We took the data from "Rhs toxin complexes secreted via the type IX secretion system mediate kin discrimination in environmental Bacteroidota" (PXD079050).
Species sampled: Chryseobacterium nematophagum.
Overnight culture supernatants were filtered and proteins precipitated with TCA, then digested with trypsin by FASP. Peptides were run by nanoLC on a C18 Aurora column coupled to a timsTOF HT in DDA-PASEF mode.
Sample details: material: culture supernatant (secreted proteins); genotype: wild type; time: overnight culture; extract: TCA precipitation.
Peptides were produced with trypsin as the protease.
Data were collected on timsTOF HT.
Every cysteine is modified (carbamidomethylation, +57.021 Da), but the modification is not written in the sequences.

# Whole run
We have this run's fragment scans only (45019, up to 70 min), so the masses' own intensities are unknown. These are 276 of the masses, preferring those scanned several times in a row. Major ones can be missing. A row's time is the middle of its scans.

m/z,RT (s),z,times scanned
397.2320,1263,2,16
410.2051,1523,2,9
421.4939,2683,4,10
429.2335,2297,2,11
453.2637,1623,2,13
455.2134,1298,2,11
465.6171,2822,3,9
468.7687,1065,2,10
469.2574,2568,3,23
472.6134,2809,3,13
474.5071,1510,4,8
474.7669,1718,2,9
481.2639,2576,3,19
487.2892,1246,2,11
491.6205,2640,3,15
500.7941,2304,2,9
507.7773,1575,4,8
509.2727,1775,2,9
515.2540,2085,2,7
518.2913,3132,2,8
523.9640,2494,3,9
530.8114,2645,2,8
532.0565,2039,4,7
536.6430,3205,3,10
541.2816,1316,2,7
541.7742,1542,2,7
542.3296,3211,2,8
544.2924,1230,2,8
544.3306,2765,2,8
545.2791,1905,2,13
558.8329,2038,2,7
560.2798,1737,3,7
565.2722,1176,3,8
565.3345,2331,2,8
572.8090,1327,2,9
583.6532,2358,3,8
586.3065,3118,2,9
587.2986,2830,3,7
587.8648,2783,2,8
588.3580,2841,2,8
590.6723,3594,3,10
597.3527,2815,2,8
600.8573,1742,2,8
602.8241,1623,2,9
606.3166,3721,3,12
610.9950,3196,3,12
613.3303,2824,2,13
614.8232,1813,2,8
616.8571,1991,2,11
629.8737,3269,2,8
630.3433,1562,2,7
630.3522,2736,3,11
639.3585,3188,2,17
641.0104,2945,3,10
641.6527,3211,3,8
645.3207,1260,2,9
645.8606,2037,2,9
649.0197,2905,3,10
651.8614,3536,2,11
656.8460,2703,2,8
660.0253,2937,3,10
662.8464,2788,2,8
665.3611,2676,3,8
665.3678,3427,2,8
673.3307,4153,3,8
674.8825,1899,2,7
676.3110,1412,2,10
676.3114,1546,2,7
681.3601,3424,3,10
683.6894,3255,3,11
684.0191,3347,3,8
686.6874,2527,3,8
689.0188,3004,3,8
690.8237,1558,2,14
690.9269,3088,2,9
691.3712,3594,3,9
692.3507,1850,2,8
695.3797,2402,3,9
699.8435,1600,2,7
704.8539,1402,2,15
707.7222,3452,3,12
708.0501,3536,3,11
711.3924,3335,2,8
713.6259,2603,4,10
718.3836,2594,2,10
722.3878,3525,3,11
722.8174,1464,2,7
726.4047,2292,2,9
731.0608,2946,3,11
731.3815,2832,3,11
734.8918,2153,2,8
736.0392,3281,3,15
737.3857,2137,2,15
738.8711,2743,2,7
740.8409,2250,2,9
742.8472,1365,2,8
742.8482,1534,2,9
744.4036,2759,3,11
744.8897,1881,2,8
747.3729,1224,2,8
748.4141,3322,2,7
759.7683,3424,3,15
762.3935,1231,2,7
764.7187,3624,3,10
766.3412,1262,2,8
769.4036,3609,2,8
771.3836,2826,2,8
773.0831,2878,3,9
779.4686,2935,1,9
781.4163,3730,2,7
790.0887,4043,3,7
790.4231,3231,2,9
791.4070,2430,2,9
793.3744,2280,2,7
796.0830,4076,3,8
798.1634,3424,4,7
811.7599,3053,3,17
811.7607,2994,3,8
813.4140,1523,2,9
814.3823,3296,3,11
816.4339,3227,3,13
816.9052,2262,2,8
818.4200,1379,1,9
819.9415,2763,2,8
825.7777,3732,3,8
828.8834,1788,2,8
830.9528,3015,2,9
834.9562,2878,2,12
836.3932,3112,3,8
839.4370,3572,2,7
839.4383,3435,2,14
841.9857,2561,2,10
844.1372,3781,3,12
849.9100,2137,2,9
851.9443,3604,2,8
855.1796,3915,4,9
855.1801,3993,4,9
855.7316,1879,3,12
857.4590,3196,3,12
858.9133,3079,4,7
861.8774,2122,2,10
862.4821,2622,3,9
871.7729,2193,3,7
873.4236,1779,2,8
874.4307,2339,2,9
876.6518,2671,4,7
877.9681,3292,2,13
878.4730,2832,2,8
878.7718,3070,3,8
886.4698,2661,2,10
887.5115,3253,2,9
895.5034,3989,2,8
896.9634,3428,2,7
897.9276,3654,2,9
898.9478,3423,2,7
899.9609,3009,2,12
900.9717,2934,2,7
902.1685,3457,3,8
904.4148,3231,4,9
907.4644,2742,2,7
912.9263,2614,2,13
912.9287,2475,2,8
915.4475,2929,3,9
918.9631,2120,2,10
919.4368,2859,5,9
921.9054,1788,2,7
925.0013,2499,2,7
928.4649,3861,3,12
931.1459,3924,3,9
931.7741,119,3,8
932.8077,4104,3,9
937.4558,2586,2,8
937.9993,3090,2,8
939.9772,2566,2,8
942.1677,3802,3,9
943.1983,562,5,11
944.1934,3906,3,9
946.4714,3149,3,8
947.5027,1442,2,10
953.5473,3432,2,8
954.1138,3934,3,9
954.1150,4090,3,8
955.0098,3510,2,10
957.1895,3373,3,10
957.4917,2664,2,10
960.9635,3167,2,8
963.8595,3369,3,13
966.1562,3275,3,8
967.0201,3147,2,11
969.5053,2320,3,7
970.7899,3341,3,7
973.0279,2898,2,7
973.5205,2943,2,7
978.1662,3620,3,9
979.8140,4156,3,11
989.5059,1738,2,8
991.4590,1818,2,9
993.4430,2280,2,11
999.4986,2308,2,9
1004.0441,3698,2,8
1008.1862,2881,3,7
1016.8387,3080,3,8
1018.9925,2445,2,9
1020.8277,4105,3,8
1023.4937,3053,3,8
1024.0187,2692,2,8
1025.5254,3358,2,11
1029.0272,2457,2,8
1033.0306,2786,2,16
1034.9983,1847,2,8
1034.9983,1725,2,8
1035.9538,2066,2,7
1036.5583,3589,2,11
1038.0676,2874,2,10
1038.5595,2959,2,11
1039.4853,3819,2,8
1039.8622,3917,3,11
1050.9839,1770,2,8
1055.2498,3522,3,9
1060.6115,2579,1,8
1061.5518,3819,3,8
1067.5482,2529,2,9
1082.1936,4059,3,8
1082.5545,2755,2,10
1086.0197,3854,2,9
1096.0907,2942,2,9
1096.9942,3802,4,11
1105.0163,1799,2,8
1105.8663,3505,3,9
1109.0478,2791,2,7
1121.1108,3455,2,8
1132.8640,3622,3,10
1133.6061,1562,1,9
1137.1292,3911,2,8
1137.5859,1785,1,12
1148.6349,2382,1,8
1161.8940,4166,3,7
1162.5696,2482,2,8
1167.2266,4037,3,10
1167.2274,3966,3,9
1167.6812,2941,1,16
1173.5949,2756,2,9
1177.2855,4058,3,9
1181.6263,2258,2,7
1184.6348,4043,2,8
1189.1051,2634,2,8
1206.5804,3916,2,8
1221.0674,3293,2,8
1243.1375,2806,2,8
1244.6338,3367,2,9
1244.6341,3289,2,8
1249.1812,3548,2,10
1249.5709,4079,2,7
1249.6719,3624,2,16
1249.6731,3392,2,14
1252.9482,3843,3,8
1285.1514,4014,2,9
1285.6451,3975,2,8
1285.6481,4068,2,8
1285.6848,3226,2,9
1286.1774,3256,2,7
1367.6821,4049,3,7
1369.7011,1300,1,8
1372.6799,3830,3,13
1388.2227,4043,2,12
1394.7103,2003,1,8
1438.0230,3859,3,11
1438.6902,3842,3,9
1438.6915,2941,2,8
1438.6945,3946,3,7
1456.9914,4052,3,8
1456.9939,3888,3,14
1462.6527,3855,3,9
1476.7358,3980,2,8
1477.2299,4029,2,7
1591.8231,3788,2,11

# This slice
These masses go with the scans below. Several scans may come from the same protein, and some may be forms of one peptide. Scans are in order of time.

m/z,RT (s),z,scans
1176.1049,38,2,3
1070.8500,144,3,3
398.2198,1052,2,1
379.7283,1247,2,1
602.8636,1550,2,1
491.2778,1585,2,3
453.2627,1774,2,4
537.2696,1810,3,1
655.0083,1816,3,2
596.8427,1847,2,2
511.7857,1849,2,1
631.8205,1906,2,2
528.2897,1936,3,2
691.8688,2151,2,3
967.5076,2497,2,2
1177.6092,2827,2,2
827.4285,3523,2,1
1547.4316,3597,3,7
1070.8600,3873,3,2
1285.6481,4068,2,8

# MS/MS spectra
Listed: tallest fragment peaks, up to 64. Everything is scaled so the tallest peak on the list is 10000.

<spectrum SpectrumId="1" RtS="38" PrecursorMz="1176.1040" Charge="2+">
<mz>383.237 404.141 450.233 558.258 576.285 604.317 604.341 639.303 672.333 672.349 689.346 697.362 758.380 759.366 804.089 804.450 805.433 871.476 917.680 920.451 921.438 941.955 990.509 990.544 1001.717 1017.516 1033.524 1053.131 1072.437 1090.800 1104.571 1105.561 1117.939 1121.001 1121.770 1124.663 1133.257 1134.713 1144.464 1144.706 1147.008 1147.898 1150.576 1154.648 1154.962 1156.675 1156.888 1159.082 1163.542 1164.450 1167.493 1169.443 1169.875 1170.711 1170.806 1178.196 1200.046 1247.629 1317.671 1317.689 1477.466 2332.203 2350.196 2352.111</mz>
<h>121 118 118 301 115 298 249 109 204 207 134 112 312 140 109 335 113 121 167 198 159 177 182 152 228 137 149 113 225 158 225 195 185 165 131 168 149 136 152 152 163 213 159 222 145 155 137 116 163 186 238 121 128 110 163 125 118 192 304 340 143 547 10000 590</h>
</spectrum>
Assignments: 558.258 = b5-H2O | 576.285 = b5 | 604.341 = y6 | 672.333 = b6-NH3 | 758.380 = b7-H2O | 759.366 = b7-NH3 | 804.450 = y8 | 920.451 = b9 | 990.509 = y9 | 1033.524 = b10 | 1104.571 = b11 | 1105.561 = y10 | 1247.629 = y12
Leading candidate: FNSINISSGIAAAN(deam)WSIDTGALK (confidence 60%) / FNSINISSGIAAANWSIDTGALK at M+1 (confidence 5%)
Either deamidation, or the instrument picked a heavier isotope.

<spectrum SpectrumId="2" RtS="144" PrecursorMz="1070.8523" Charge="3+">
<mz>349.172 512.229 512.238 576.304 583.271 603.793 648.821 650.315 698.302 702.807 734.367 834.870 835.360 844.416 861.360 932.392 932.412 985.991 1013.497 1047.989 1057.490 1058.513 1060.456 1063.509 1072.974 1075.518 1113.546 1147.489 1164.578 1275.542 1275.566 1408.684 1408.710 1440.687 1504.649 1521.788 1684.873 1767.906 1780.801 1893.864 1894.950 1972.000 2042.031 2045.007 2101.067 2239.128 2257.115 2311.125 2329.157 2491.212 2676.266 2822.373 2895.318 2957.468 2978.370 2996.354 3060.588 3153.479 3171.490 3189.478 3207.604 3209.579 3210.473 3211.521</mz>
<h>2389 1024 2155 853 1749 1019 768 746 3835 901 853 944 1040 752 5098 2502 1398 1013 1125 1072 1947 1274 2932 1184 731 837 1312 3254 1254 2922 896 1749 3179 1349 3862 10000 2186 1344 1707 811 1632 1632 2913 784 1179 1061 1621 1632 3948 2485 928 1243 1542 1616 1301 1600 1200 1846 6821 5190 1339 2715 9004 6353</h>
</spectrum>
Assignments: 349.172 = y3 | 512.238 = y4 | 583.271 = y5 | 698.302 = y6 | 861.360 = y7 | 932.392 = y8 | 1060.456 = y9 | 1147.489 = y10 | 1275.542 = y12 | 1504.649 = y14 | 1780.801 = y16 | 1893.864 = y17 | 2978.370 = y27-H2O
Leading candidate: LTTPNKTFNTQAIIYTQGASQAYDAYDSK (confidence 90%)

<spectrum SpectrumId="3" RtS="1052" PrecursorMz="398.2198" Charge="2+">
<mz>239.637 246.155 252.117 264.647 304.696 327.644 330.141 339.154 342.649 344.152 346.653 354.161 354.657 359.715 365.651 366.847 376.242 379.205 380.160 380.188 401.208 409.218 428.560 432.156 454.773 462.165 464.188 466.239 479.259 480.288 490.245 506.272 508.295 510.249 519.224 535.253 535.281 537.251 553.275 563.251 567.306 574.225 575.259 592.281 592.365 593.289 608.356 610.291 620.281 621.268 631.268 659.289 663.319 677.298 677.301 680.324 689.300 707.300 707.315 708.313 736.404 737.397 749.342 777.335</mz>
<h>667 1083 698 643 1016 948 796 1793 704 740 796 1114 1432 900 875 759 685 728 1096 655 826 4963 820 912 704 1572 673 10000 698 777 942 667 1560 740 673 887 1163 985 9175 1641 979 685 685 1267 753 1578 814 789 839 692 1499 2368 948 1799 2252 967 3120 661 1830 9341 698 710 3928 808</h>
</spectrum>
Assignments: nothing assigned
Leading candidate: unidentified

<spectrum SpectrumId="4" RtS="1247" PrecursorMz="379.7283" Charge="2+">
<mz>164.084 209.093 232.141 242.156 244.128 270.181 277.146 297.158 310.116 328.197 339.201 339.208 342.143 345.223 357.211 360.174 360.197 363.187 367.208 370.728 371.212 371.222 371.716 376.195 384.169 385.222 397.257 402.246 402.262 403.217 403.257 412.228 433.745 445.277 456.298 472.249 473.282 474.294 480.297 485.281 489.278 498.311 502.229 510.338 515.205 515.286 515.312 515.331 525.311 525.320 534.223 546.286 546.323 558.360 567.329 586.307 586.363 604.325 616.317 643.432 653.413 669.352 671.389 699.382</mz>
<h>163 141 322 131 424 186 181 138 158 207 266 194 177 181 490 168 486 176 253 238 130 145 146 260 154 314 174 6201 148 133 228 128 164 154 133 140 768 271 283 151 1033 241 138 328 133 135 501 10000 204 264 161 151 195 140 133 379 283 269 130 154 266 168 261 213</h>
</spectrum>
Assignments: 232.141 = y2 | 244.128 = b2 | 328.197 = y3-NH3 | 339.201 = b3-H2O | 345.223 = y3 | 357.211 = b3 | 370.728 = p-H2O(2+) | 371.212 = p-NH3(2+) | 385.222 = y4-NH3 | 402.246 = y4 | 498.311 = y5-NH3 | 515.331 = y5 | 643.432 = y6
Leading candidate: DKLGLGR (confidence 98%)

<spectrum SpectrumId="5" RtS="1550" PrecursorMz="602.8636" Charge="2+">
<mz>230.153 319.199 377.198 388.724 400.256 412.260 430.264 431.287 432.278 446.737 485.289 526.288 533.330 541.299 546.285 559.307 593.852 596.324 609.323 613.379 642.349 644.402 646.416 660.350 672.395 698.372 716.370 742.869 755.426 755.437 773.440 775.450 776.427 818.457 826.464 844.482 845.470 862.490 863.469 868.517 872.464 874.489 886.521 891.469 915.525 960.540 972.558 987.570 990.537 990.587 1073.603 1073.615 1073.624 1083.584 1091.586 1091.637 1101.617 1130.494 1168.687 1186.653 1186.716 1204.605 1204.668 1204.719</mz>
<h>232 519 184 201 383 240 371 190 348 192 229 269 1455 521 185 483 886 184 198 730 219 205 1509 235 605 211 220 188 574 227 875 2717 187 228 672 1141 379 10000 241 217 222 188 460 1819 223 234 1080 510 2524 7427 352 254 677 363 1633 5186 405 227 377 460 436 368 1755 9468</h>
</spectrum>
Assignments: 319.199 = y3 | 412.260 = b4-H2O | 430.264 = b4 | 432.278 = y4 | 485.289 = b9-H2O(2+) | 533.330 = y5 | 541.299 = b5-H2O | 559.307 = b5 | 593.852 = p-H2O(2+) | 644.402 = a6 | 646.416 = y6 | 672.395 = b6 | 755.426 = b7-H2O | 773.440 = b7 | 775.450 = y7 | 844.482 = y8-H2O | 845.470 = y8-NH3 | 862.490 = y8 | 868.517 = b8-H2O | 886.521 = b8 | 972.558 = y9-H2O | 987.570 = b9 | 990.587 = y9 | 1073.624 = y10-H2O | 1091.637 = y10 | 1204.719 = p
Leading candidate: ITKSELTLTAK (confidence 99%)
Another precursor seems to contribute: ITVDYGRPGVK (2+, m/z 602.84): 400.256 = y4 | 613.379 = y6 | 891.469 = y8 | 990.537 = y9 | 1091.586 = y10

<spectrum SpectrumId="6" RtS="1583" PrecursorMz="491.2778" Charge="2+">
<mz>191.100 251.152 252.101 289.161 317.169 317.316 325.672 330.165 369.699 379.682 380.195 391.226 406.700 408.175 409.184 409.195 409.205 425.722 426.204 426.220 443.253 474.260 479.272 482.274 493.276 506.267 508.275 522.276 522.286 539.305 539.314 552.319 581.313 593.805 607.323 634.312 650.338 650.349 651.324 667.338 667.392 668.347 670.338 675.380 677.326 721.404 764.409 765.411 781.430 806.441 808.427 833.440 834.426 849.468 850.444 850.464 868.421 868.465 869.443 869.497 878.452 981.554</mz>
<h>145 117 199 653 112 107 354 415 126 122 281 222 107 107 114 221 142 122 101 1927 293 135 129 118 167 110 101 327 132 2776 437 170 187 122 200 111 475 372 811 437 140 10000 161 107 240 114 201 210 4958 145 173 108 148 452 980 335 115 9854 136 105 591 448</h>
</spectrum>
Assignments: 251.152 = internal-LH | 289.161 = y2 | 325.672 = y5-H2O(2+) | 330.165 = internal-SIE | 380.195 = internal-ELH | 409.195 = y3-NH3 | 426.220 = y3 | 443.253 = b4 | 482.274 = p-H2O(2+) | 493.276 = internal-IELH | 522.276 = y4-NH3 | 539.305 = y4 | 650.338 = y5-H2O | 651.324 = y5-NH3 | 668.347 = y5 | 675.380 = b6-H2O | 764.409 = y6-NH3 | 781.430 = y6 | 850.444 = y7-H2O | 868.465 = y7 | 981.554 = p
Leading candidate: ISIELHNR (confidence 99%)

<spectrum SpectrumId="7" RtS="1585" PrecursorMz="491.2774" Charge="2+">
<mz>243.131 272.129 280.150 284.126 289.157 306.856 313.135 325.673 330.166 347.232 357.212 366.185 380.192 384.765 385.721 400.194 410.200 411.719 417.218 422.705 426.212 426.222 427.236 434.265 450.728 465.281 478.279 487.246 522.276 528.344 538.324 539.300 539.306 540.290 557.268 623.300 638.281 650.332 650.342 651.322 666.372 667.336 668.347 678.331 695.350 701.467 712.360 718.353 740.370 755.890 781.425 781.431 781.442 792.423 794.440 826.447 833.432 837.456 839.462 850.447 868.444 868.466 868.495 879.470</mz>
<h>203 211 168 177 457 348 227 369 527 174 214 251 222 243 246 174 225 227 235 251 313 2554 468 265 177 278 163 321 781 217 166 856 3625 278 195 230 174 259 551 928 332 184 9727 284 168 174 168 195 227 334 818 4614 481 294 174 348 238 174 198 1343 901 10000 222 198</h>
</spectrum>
The same precursor as scan 6 and at about the same time. Recurring here: that scan's y3, y4, y5, y6 and y7.
Assignments: 325.673 = y5-H2O(2+) | 330.166 = internal-SIE | 380.192 = internal-ELH | 426.222 = y3 | 522.276 = y4-NH3 | 538.324 = b5-H2O | 539.306 = y4 | 650.332 = y5-H2O | 651.322 = y5-NH3 | 668.347 = y5 | 781.431 = y6 | 850.447 = y7-H2O | 868.466 = y7
Leading candidate: ISIELHNR (confidence 99%)

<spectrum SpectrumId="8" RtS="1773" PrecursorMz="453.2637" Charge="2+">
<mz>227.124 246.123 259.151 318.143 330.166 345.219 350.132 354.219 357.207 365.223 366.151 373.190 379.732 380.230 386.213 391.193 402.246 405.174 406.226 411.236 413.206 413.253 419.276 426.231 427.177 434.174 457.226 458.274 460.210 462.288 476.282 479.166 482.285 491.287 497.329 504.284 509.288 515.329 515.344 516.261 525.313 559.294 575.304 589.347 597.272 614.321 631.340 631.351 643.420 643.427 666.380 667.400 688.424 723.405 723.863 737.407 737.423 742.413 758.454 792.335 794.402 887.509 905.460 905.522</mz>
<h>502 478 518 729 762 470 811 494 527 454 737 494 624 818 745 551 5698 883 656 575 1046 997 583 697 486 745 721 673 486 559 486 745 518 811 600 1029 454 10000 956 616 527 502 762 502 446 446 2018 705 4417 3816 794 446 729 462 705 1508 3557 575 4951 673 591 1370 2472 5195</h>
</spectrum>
Compared with scan 4, this peptide measures about 147.07 Da heavier. The peaks in common include that scan's y3, y4, y5 and y6. Moved by the same mass: that scan's b2 to 391.193 (b3 here), b3 to 504.284 (b4 here).
Assignments: 345.219 = y3 | 357.207 = b7-H2O(2+) | 373.190 = b3-H2O | 379.732 = y7(2+) | 391.193 = b3 | 402.246 = y4 | 504.284 = b4 | 515.329 = y5 | 643.427 = y6 | 758.454 = y7 | 905.522 = p
Leading candidate: FDKLGLGR (confidence 99%)

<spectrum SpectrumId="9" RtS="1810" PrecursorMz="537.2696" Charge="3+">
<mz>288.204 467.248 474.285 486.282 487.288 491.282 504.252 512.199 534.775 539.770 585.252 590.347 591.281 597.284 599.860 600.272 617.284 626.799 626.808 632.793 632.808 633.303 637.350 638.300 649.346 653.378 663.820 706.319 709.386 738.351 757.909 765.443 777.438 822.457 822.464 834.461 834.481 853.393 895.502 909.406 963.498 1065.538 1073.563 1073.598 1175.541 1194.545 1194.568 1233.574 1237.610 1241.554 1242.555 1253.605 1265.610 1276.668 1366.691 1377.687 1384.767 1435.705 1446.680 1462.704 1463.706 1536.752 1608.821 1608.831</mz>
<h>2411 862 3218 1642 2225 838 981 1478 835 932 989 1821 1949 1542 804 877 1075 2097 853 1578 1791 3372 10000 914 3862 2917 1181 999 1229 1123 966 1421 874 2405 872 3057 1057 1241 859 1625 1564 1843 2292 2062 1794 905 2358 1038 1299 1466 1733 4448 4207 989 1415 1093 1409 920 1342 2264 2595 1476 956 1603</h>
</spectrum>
Assignments: 288.204 = y2 | 467.248 = y7-H2O(2+) | 474.285 = y3 | 637.350 = y4 | 765.443 = y5 | 822.464 = y6 | 1065.538 = y8
Leading candidate: MNLADNEGKYWLR (confidence 85%)

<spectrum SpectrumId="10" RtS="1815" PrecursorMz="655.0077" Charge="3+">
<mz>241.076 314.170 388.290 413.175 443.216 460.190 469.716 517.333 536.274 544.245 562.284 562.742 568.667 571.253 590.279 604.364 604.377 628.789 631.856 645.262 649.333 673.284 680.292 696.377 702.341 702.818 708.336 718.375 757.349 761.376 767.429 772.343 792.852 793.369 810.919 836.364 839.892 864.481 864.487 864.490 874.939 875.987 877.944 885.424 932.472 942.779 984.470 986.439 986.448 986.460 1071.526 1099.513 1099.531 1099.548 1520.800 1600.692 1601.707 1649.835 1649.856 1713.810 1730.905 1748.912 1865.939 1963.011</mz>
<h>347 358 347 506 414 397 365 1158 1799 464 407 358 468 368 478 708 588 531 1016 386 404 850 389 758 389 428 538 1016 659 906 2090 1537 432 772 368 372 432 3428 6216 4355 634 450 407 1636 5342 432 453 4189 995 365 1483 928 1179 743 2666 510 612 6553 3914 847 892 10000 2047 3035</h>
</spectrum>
Assignments: 314.170 = b3 | 388.290 = y3 | 443.216 = b4 | 517.333 = y4 | 590.279 = b10-NH3(2+) | 604.364 = y5 | 631.856 = y10(2+) | 649.333 = p-NH3(3+) | 696.377 = y11(2+) | 718.375 = internal-PYSEIK | 767.429 = y6 | 864.481 = y7 | 932.472 = y15(2+) | 986.439 = b8 | 1071.526 = a9 | 1099.531 = b9 | 1520.800 = y12 | 1649.835 = y13 | 1730.905 = y14-H2O | 1748.912 = y14
Leading candidate: VDVEEEREIPYSEIKK (confidence 99%)

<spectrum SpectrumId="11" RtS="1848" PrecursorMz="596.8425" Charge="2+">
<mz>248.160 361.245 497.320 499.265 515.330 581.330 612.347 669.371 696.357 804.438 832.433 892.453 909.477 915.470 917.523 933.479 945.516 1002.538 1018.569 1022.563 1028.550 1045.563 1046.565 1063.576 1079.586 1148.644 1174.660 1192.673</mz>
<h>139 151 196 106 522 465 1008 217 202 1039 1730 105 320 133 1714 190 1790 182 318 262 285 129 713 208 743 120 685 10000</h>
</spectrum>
Assignments: 248.160 = y2 | 361.245 = y3 | 497.320 = b5 | 581.330 = y5 | 612.347 = b6 | 669.371 = b7 | 696.357 = y6 | 804.438 = a8 | 832.433 = b8 | 892.453 = y8-NH3 | 909.477 = y8 | 917.523 = a9 | 945.516 = b9 | 1018.569 = a10 | 1022.563 = y9 | 1028.550 = b10-H2O | 1046.565 = b10 | 1079.586 = y10 | 1192.673 = p
Leading candidate: LGLGRDGYLTK (confidence 99%)

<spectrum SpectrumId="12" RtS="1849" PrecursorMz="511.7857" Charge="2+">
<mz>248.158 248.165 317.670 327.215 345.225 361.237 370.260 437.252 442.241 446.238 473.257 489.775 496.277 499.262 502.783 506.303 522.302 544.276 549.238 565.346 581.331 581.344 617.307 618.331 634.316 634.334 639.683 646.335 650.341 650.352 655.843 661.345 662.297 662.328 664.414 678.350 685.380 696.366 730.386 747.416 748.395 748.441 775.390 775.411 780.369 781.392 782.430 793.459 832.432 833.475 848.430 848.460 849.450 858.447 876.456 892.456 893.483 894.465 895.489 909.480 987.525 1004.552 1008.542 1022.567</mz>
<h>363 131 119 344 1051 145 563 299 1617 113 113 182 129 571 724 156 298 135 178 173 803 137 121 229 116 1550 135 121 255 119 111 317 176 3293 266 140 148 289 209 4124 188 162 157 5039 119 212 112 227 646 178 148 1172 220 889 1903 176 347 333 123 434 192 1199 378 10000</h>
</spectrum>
Against scan 11, the neutral mass is about 170.11 Da lighter. Shared peaks include scan 11's y2, y5, y6 and y8. Moved by the same mass: scan 11's b5 to 327.215 (b3 here), b6 to 442.241 (b4 here), b7 to 499.262 (b5 here), b8 to 662.328 (b6 here), b9 to 775.411 (b7 here).
Assignments: 248.158 = y2 | 327.215 = b3 | 442.241 = b4 | 446.238 = y8-H2O(2+) | 499.262 = b5 | 502.783 = p-H2O(2+) | 506.303 = y4-H2O | 581.331 = y5 | 634.334 = a6 | 662.328 = b6 | 678.350 = y6-H2O | 696.366 = y6 | 747.416 = a7 | 775.411 = b7 | 848.460 = a8 | 858.447 = b8-H2O | 876.456 = b8 | 892.456 = y8-NH3 | 909.480 = y8 | 1022.567 = p
Leading candidate: LGRDGYLTK (confidence 99%)

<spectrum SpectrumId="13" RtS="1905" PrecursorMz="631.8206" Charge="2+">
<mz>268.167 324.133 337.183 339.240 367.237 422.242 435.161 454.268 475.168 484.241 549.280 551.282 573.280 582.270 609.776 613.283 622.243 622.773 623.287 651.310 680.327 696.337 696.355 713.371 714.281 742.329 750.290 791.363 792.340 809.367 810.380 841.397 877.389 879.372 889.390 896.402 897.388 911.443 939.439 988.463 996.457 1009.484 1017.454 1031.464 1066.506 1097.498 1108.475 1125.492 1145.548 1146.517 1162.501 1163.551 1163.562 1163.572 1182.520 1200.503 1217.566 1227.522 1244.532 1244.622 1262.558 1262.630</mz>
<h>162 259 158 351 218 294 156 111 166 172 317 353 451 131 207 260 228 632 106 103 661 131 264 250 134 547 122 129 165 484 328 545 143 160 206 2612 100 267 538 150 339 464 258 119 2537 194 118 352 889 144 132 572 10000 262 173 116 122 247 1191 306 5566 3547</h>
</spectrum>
Assignments: 268.167 = internal-PGI | 339.240 = a4 | 367.237 = b4 | 422.242 = y3 | 454.268 = b5 | 475.168 = internal-SEEE | 484.241 = internal-PGISE | 551.282 = y4 | 573.280 = y10-H2O(2+) | 613.283 = internal-PGISEE | 680.327 = y5 | 791.363 = y6-H2O | 792.340 = y6-NH3 | 809.367 = y6 | 841.397 = b8 | 879.372 = y7-NH3 | 896.402 = y7 | 988.463 = b9 | 1009.484 = y8 | 1066.506 = y9 | 1145.548 = y10-H2O | 1163.562 = y10 | 1262.630 = p
Leading candidate: VPGISEEEFQK (confidence 99%)

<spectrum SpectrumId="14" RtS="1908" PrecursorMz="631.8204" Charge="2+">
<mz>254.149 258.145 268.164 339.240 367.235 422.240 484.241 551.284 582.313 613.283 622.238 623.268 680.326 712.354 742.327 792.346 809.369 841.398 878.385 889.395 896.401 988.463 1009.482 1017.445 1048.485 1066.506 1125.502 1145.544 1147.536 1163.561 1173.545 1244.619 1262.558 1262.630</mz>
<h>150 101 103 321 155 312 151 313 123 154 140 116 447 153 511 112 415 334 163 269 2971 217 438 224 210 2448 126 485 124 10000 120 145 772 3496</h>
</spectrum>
The same precursor as scan 13 and at about the same time. The peaks in common include that scan's y3, y4, y5, y6, y7, y8, y9 and y10.
Assignments: 254.149 = b3 | 258.145 = y2-NH3 | 268.164 = internal-PGI | 339.240 = a4 | 367.235 = b4 | 422.240 = y3 | 484.241 = internal-PGISE | 551.284 = y4 | 613.283 = internal-PGISEE | 680.326 = y5 | 712.354 = b7 | 792.346 = y6-NH3 | 809.369 = y6 | 841.398 = b8 | 878.385 = y7-H2O | 896.401 = y7 | 988.463 = b9 | 1009.482 = y8 | 1066.506 = y9 | 1145.544 = y10-H2O | 1163.561 = y10 | 1262.630 = p
Leading candidate: VPGISEEEFQK (confidence 99%)

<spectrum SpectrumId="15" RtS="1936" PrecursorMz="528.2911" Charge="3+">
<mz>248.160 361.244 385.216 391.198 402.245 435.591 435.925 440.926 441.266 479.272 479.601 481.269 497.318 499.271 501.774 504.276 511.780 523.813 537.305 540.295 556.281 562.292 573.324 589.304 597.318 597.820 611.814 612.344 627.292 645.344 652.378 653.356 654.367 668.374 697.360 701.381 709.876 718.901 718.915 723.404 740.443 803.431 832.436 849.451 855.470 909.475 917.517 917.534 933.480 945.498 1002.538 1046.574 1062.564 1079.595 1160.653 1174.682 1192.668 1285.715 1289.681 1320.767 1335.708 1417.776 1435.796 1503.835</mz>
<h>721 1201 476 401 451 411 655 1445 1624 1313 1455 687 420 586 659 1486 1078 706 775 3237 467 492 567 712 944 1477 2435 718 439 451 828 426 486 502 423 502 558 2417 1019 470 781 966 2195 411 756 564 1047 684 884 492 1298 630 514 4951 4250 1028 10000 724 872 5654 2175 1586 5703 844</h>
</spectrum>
Compared with scan 11, the neutral mass is about 390.18 Da heavier. Recurring here: scan 11's y2, y3, y8 and y10. Moved by the same mass: that scan's b6 to 1002.538 (b9 here), b9 to 1335.708 (b12 here).
Assignments: 248.160 = y2 | 361.244 = y3 | 391.198 = b3 | 440.926 = y12(3+) | 479.272 = y13(3+) | 501.774 = b9(2+) | 504.276 = b4 | 511.780 = y9(2+) | 540.295 = y10(2+) | 611.814 = b11(2+) | 652.378 = y12-NH3(2+) | 709.876 = b13-H2O(2+) | 909.475 = y8 | 1002.538 = b9 | 1062.564 = y10-NH3 | 1079.595 = y10 | 1192.668 = y11 | 1320.767 = y12 | 1335.708 = b12 | 1417.776 = y13-H2O | 1435.796 = y13
Leading candidate: FDKLGLGRDGYLTK (confidence 99%)

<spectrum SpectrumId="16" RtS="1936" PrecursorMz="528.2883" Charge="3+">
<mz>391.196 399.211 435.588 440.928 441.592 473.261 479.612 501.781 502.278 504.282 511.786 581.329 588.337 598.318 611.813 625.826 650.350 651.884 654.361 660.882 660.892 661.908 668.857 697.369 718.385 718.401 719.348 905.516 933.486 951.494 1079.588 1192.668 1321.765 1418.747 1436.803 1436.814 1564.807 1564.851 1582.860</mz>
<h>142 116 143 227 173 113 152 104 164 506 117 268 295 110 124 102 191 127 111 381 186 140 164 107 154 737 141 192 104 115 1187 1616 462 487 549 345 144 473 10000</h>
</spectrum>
Same precursor as scan 15 and at about the same time. Shared peaks include that scan's b3, b4, b11(2+), y9(2+), y10, y11 and y12(3+).
Assignments: 391.196 = b3 | 440.928 = y12(3+) | 504.282 = b4 | 511.786 = y9(2+) | 581.329 = y5 | 611.813 = b11(2+) | 651.884 = y12-H2O(2+) | 660.882 = y12(2+) | 718.401 = y13(2+) | 1079.588 = y10 | 1192.668 = y11 | 1418.747 = b13-H2O | 1582.860 = p
Leading candidate: FDKLGLGRDGYLTK (confidence 99%)

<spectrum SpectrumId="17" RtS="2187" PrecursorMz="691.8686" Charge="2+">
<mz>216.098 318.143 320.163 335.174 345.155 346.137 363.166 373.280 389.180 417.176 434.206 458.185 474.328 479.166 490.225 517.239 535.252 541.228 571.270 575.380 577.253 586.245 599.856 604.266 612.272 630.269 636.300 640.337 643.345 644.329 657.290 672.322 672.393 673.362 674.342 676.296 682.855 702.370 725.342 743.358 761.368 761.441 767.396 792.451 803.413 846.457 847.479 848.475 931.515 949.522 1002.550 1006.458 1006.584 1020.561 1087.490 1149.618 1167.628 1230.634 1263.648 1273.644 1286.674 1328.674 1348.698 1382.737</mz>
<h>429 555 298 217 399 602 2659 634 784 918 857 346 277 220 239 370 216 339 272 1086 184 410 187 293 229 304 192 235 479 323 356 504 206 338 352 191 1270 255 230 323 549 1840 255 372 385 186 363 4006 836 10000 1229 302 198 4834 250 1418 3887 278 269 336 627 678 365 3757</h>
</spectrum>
Assignments: 216.098 = b2 | 320.163 = internal-FAT | 335.174 = a3 | 345.155 = b3-H2O | 346.137 = b3-NH3 | 363.166 = b3 | 373.280 = y3 | 417.176 = b4-NH3 | 434.206 = b4 | 474.328 = y4 | 517.239 = b5-H2O | 535.252 = b5 | 575.380 = y5 | 672.393 = y6-H2O | 676.296 = b7-NH3 | 682.855 = p-H2O(2+) | 761.441 = y7 | 848.475 = y8 | 931.515 = y9-H2O | 949.522 = y9 | 1002.550 = y10-H2O | 1020.561 = y10 | 1149.618 = y11-H2O | 1167.628 = y11 | 1263.648 = y12-H2O
Leading candidate: TNFATSAN(deam)TTLLK (confidence 95%)

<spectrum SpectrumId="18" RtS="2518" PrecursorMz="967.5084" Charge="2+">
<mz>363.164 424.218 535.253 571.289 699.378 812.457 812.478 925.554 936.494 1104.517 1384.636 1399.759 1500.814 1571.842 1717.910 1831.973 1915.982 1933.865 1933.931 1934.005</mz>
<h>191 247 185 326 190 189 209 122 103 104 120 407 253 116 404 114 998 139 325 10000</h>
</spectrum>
Relative to scan 17, the neutral mass is about 551.28 Da heavier. Recurring here: scan 17's b3 and b5. Moved by the same mass: scan 17's y8 to 1399.759 (y12 here), y9 to 1500.814 (y13 here), y10 to 1571.842 (y14 here).
Assignments: 363.164 = b3 | 424.218 = y3 | 535.253 = b5 | 571.289 = y4 | 699.378 = y5 | 812.457 = y6 | 925.554 = y7 | 1104.517 = b11-H2O | 1399.759 = y12 | 1500.814 = y13 | 1571.842 = y14 | 1934.005 = p
Leading candidate: TNFATSANTTLLKFNYK (confidence 99%)

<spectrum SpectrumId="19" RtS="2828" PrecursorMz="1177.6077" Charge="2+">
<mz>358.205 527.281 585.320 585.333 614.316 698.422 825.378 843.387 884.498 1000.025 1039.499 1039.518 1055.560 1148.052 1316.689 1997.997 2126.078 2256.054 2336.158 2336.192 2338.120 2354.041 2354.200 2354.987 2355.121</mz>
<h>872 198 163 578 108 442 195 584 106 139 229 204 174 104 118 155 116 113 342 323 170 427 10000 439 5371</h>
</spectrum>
Assignments: 358.205 = y3 | 527.281 = b5 | 585.333 = y5 | 614.316 = b6 | 698.422 = y6 | 825.378 = b9-H2O | 843.387 = b9 | 884.498 = y7 | 1039.499 = b11 | 1997.997 = y20 | 2126.078 = y21 | 2354.200 = p
Leading candidate: LDQGLSGGDPVGTTATWIQVPNK (confidence 90%)

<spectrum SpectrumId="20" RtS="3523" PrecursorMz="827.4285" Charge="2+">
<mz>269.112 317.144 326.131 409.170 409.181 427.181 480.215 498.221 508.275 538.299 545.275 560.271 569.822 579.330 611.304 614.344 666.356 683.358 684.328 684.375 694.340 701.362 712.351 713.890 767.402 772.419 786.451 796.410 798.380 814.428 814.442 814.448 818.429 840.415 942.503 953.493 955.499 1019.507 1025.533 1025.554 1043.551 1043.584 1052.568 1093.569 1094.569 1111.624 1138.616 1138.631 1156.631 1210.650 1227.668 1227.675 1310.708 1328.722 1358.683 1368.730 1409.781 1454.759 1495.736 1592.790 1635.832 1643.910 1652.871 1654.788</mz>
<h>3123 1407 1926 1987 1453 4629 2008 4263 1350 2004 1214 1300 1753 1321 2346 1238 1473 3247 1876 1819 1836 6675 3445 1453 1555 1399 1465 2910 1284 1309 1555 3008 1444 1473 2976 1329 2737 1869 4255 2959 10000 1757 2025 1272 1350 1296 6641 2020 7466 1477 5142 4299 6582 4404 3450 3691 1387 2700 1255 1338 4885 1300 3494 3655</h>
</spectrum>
Assignments: 269.112 = y2 | 317.144 = internal-ATGS | 326.131 = y3 | 409.170 = y4-H2O | 427.181 = y4 | 480.215 = y5-H2O | 498.221 = y5 | 545.275 = b5 | 611.304 = y6 | 683.358 = b7-H2O | 684.328 = b7-NH3 | 694.340 = y7-H2O | 701.362 = b7 | 712.351 = y7 | 786.451 = a8 | 814.448 = b8 | 818.429 = p-H2O(2+) | 840.415 = y8 | 942.503 = b9 | 953.493 = y9 | 1025.533 = b10-H2O | 1043.551 = b10 | 1052.568 = y10 | 1138.631 = b11-H2O | 1156.631 = b11 | 1210.650 = b12-NH3 | 1227.675 = b12 | 1310.708 = b13-H2O | 1328.722 = b13 | 1368.730 = b14-NH3 | 1454.759 = b15-H2O
Leading candidate: YLGPNGVLQTLATGSY (confidence 99%)

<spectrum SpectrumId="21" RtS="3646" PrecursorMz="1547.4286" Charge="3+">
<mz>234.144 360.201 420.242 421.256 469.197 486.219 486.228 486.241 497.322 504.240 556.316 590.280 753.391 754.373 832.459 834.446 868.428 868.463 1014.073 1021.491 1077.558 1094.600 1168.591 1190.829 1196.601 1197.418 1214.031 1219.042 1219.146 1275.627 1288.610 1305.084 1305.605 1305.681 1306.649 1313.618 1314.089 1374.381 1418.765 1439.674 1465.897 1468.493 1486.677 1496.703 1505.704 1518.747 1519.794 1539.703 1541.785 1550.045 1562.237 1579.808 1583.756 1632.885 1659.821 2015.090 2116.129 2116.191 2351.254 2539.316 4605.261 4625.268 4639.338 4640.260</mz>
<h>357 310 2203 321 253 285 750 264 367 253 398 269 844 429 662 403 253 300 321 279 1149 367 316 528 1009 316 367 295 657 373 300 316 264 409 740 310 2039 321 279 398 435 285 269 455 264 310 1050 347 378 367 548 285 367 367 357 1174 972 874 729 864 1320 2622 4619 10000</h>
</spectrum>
Assignments: nothing assigned
Leading candidate: no confident match

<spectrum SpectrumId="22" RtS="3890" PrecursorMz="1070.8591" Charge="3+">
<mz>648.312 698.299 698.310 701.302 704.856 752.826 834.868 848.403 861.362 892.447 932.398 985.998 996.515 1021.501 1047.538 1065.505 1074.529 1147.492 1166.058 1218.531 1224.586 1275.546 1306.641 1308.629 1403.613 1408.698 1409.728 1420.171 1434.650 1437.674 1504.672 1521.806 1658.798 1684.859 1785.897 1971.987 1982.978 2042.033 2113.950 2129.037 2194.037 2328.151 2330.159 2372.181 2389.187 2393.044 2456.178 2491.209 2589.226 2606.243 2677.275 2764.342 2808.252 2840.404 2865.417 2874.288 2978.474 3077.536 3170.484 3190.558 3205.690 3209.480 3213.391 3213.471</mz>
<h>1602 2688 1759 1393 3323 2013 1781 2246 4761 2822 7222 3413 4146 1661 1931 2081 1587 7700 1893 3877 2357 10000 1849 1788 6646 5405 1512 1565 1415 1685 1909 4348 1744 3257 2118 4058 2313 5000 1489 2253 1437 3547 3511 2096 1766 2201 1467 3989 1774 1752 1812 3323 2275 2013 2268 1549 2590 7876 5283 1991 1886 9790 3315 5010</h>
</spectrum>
The same precursor as scan 2, but 62 min later. Shared peaks include scan 2's y6, y7, y8, y10, y12 and y14.
Assignments: 698.299 = y6 | 752.826 = y14(2+) | 861.362 = y7 | 932.398 = y8 | 1147.492 = y10 | 1218.531 = y11 | 1275.546 = y12 | 1403.613 = y13 | 1504.672 = y14 | 2194.037 = y20
Leading candidate: LTTPNKTFNTQAIIYTQGASQAYDAYDSK (confidence 90%)

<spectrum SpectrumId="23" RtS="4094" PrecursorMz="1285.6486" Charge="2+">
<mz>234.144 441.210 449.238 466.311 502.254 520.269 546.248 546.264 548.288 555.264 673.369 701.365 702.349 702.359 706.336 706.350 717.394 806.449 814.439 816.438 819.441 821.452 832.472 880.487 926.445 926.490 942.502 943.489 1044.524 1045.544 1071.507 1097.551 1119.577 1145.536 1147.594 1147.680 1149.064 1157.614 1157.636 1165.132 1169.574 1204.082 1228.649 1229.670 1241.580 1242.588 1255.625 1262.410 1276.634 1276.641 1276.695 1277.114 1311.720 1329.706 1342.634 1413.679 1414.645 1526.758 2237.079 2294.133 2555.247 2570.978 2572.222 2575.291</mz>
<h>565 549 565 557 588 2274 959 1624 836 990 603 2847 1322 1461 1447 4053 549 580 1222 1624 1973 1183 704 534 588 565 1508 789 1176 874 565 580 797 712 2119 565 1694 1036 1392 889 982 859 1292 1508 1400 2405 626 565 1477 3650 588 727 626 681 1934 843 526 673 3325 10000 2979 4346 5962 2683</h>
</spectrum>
Assignments: 234.144 = y2 | 449.238 = y4 | 502.254 = y5-H2O | 520.269 = y5 | 546.248 = b5 | 702.349 = b7 | 706.350 = y6 | 819.441 = y7 | 926.445 = b9-NH3 | 943.489 = b9 | 1044.524 = b10 | 1157.614 = b11 | 1228.649 = b12 | 1241.580 = y11 | 1276.634 = p-H2O(2+) | 1277.114 = p-NH3(2+) | 1311.720 = b13-H2O | 1329.706 = b13 | 1342.634 = y12 | 1413.679 = y13 | 1526.758 = y14 | 2237.079 = y21 | 2294.133 = y22
Leading candidate: YLGPN(deam)GVLQTLATGSYDIWANTSK (confidence 60%) / YLGPNGVLQ(deam)TLATGSYDIWANTSK (confidence 40%)
Too few site-determining ions to place the modification firmly.

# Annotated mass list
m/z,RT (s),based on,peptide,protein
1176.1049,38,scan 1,FNSINISSGIAAAN(deam)WSIDTGALK (uncertain),"T9SS C-terminal target domain-containing protein (A0A3M7LFJ5), if the peptide is right"
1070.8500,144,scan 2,LTTPNKTFNTQAIIYTQGASQAYDAYDSK,a variant or close relative of T9SS C-terminal target domain-containing protein (A0A3M7LFJ5)
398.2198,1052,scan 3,unassigned,-
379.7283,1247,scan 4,DKLGLGR,T9SS C-terminal target domain-containing protein (A0A3M7LFJ5)
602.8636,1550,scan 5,ITKSELTLTAK,OsmC family peroxiredoxin (A0A3M7LFJ7)
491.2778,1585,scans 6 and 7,ISIELHNR,DUF839 domain-containing protein (A0A3M7LEI0)
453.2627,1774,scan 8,FDKLGLGR,T9SS C-terminal target domain-containing protein (A0A3M7LFJ5)
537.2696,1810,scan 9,MNLADNEGKYWLR,a variant or close relative of T9SS C-terminal target domain-containing protein (A0A3M7LFJ5)
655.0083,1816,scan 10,VDVEEEREIPYSEIKK,rimP
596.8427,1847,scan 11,LGLGRDGYLTK,T9SS C-terminal target domain-containing protein (A0A3M7LFJ5)
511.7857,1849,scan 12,LGRDGYLTK,T9SS C-terminal target domain-containing protein (A0A3M7LFJ5)
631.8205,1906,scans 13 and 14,VPGISEEEFQK,OsmC family peroxiredoxin (A0A3M7LFJ7)
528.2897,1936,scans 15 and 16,FDKLGLGRDGYLTK,T9SS C-terminal target domain-containing protein (A0A3M7LFJ5)
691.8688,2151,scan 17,TNFATSAN(deam)TTLLK,T9SS C-terminal target domain-containing protein (A0A3M7LFJ5)
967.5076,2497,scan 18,TNFATSANTTLLKFNYK,T9SS C-terminal target domain-containing protein (A0A3M7LFJ5)
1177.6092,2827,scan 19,LDQGLSGGDPVGTTATWIQVPNK,DUF839 domain-containing protein (A0A3M7LEI0)
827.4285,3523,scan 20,YLGPNGVLQTLATGSY,T9SS C-terminal target domain-containing protein (A0A3M7LFJ5)
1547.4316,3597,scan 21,unassigned,-
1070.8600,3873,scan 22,LTTPNKTFNTQAIIYTQGASQAYDAYDSK,a variant or close relative of T9SS C-terminal target domain-containing protein (A0A3M7LFJ5)
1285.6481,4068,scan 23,YLGPN(deam)GVLQTLATGSYDIWANTSK (site uncertain),T9SS C-terminal target domain-containing protein (A0A3M7LFJ5)

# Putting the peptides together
- Scans 2, 4, 8, 9, 11, 12, 15, 16, 17, 18, 20, 22 and 23: 11 peptides of T9SS C-terminal target domain-containing protein (D1632_04965, A0A3M7LFJ5) or of its close relatives. Scan 1 may belong here too.
- Scans 5, 13 and 14: 2 peptides of OsmC family peroxiredoxin (D1632_03025, A0A3M7LFJ7). These scans cover residues 91-112 of its 138 residues.
- Scans 6, 7 and 19: 2 peptides of DUF839 domain-containing protein (D1632_10020, A0A3M7LEI0). These scans cover residues 160-167 and 412-434 of its 716 residues.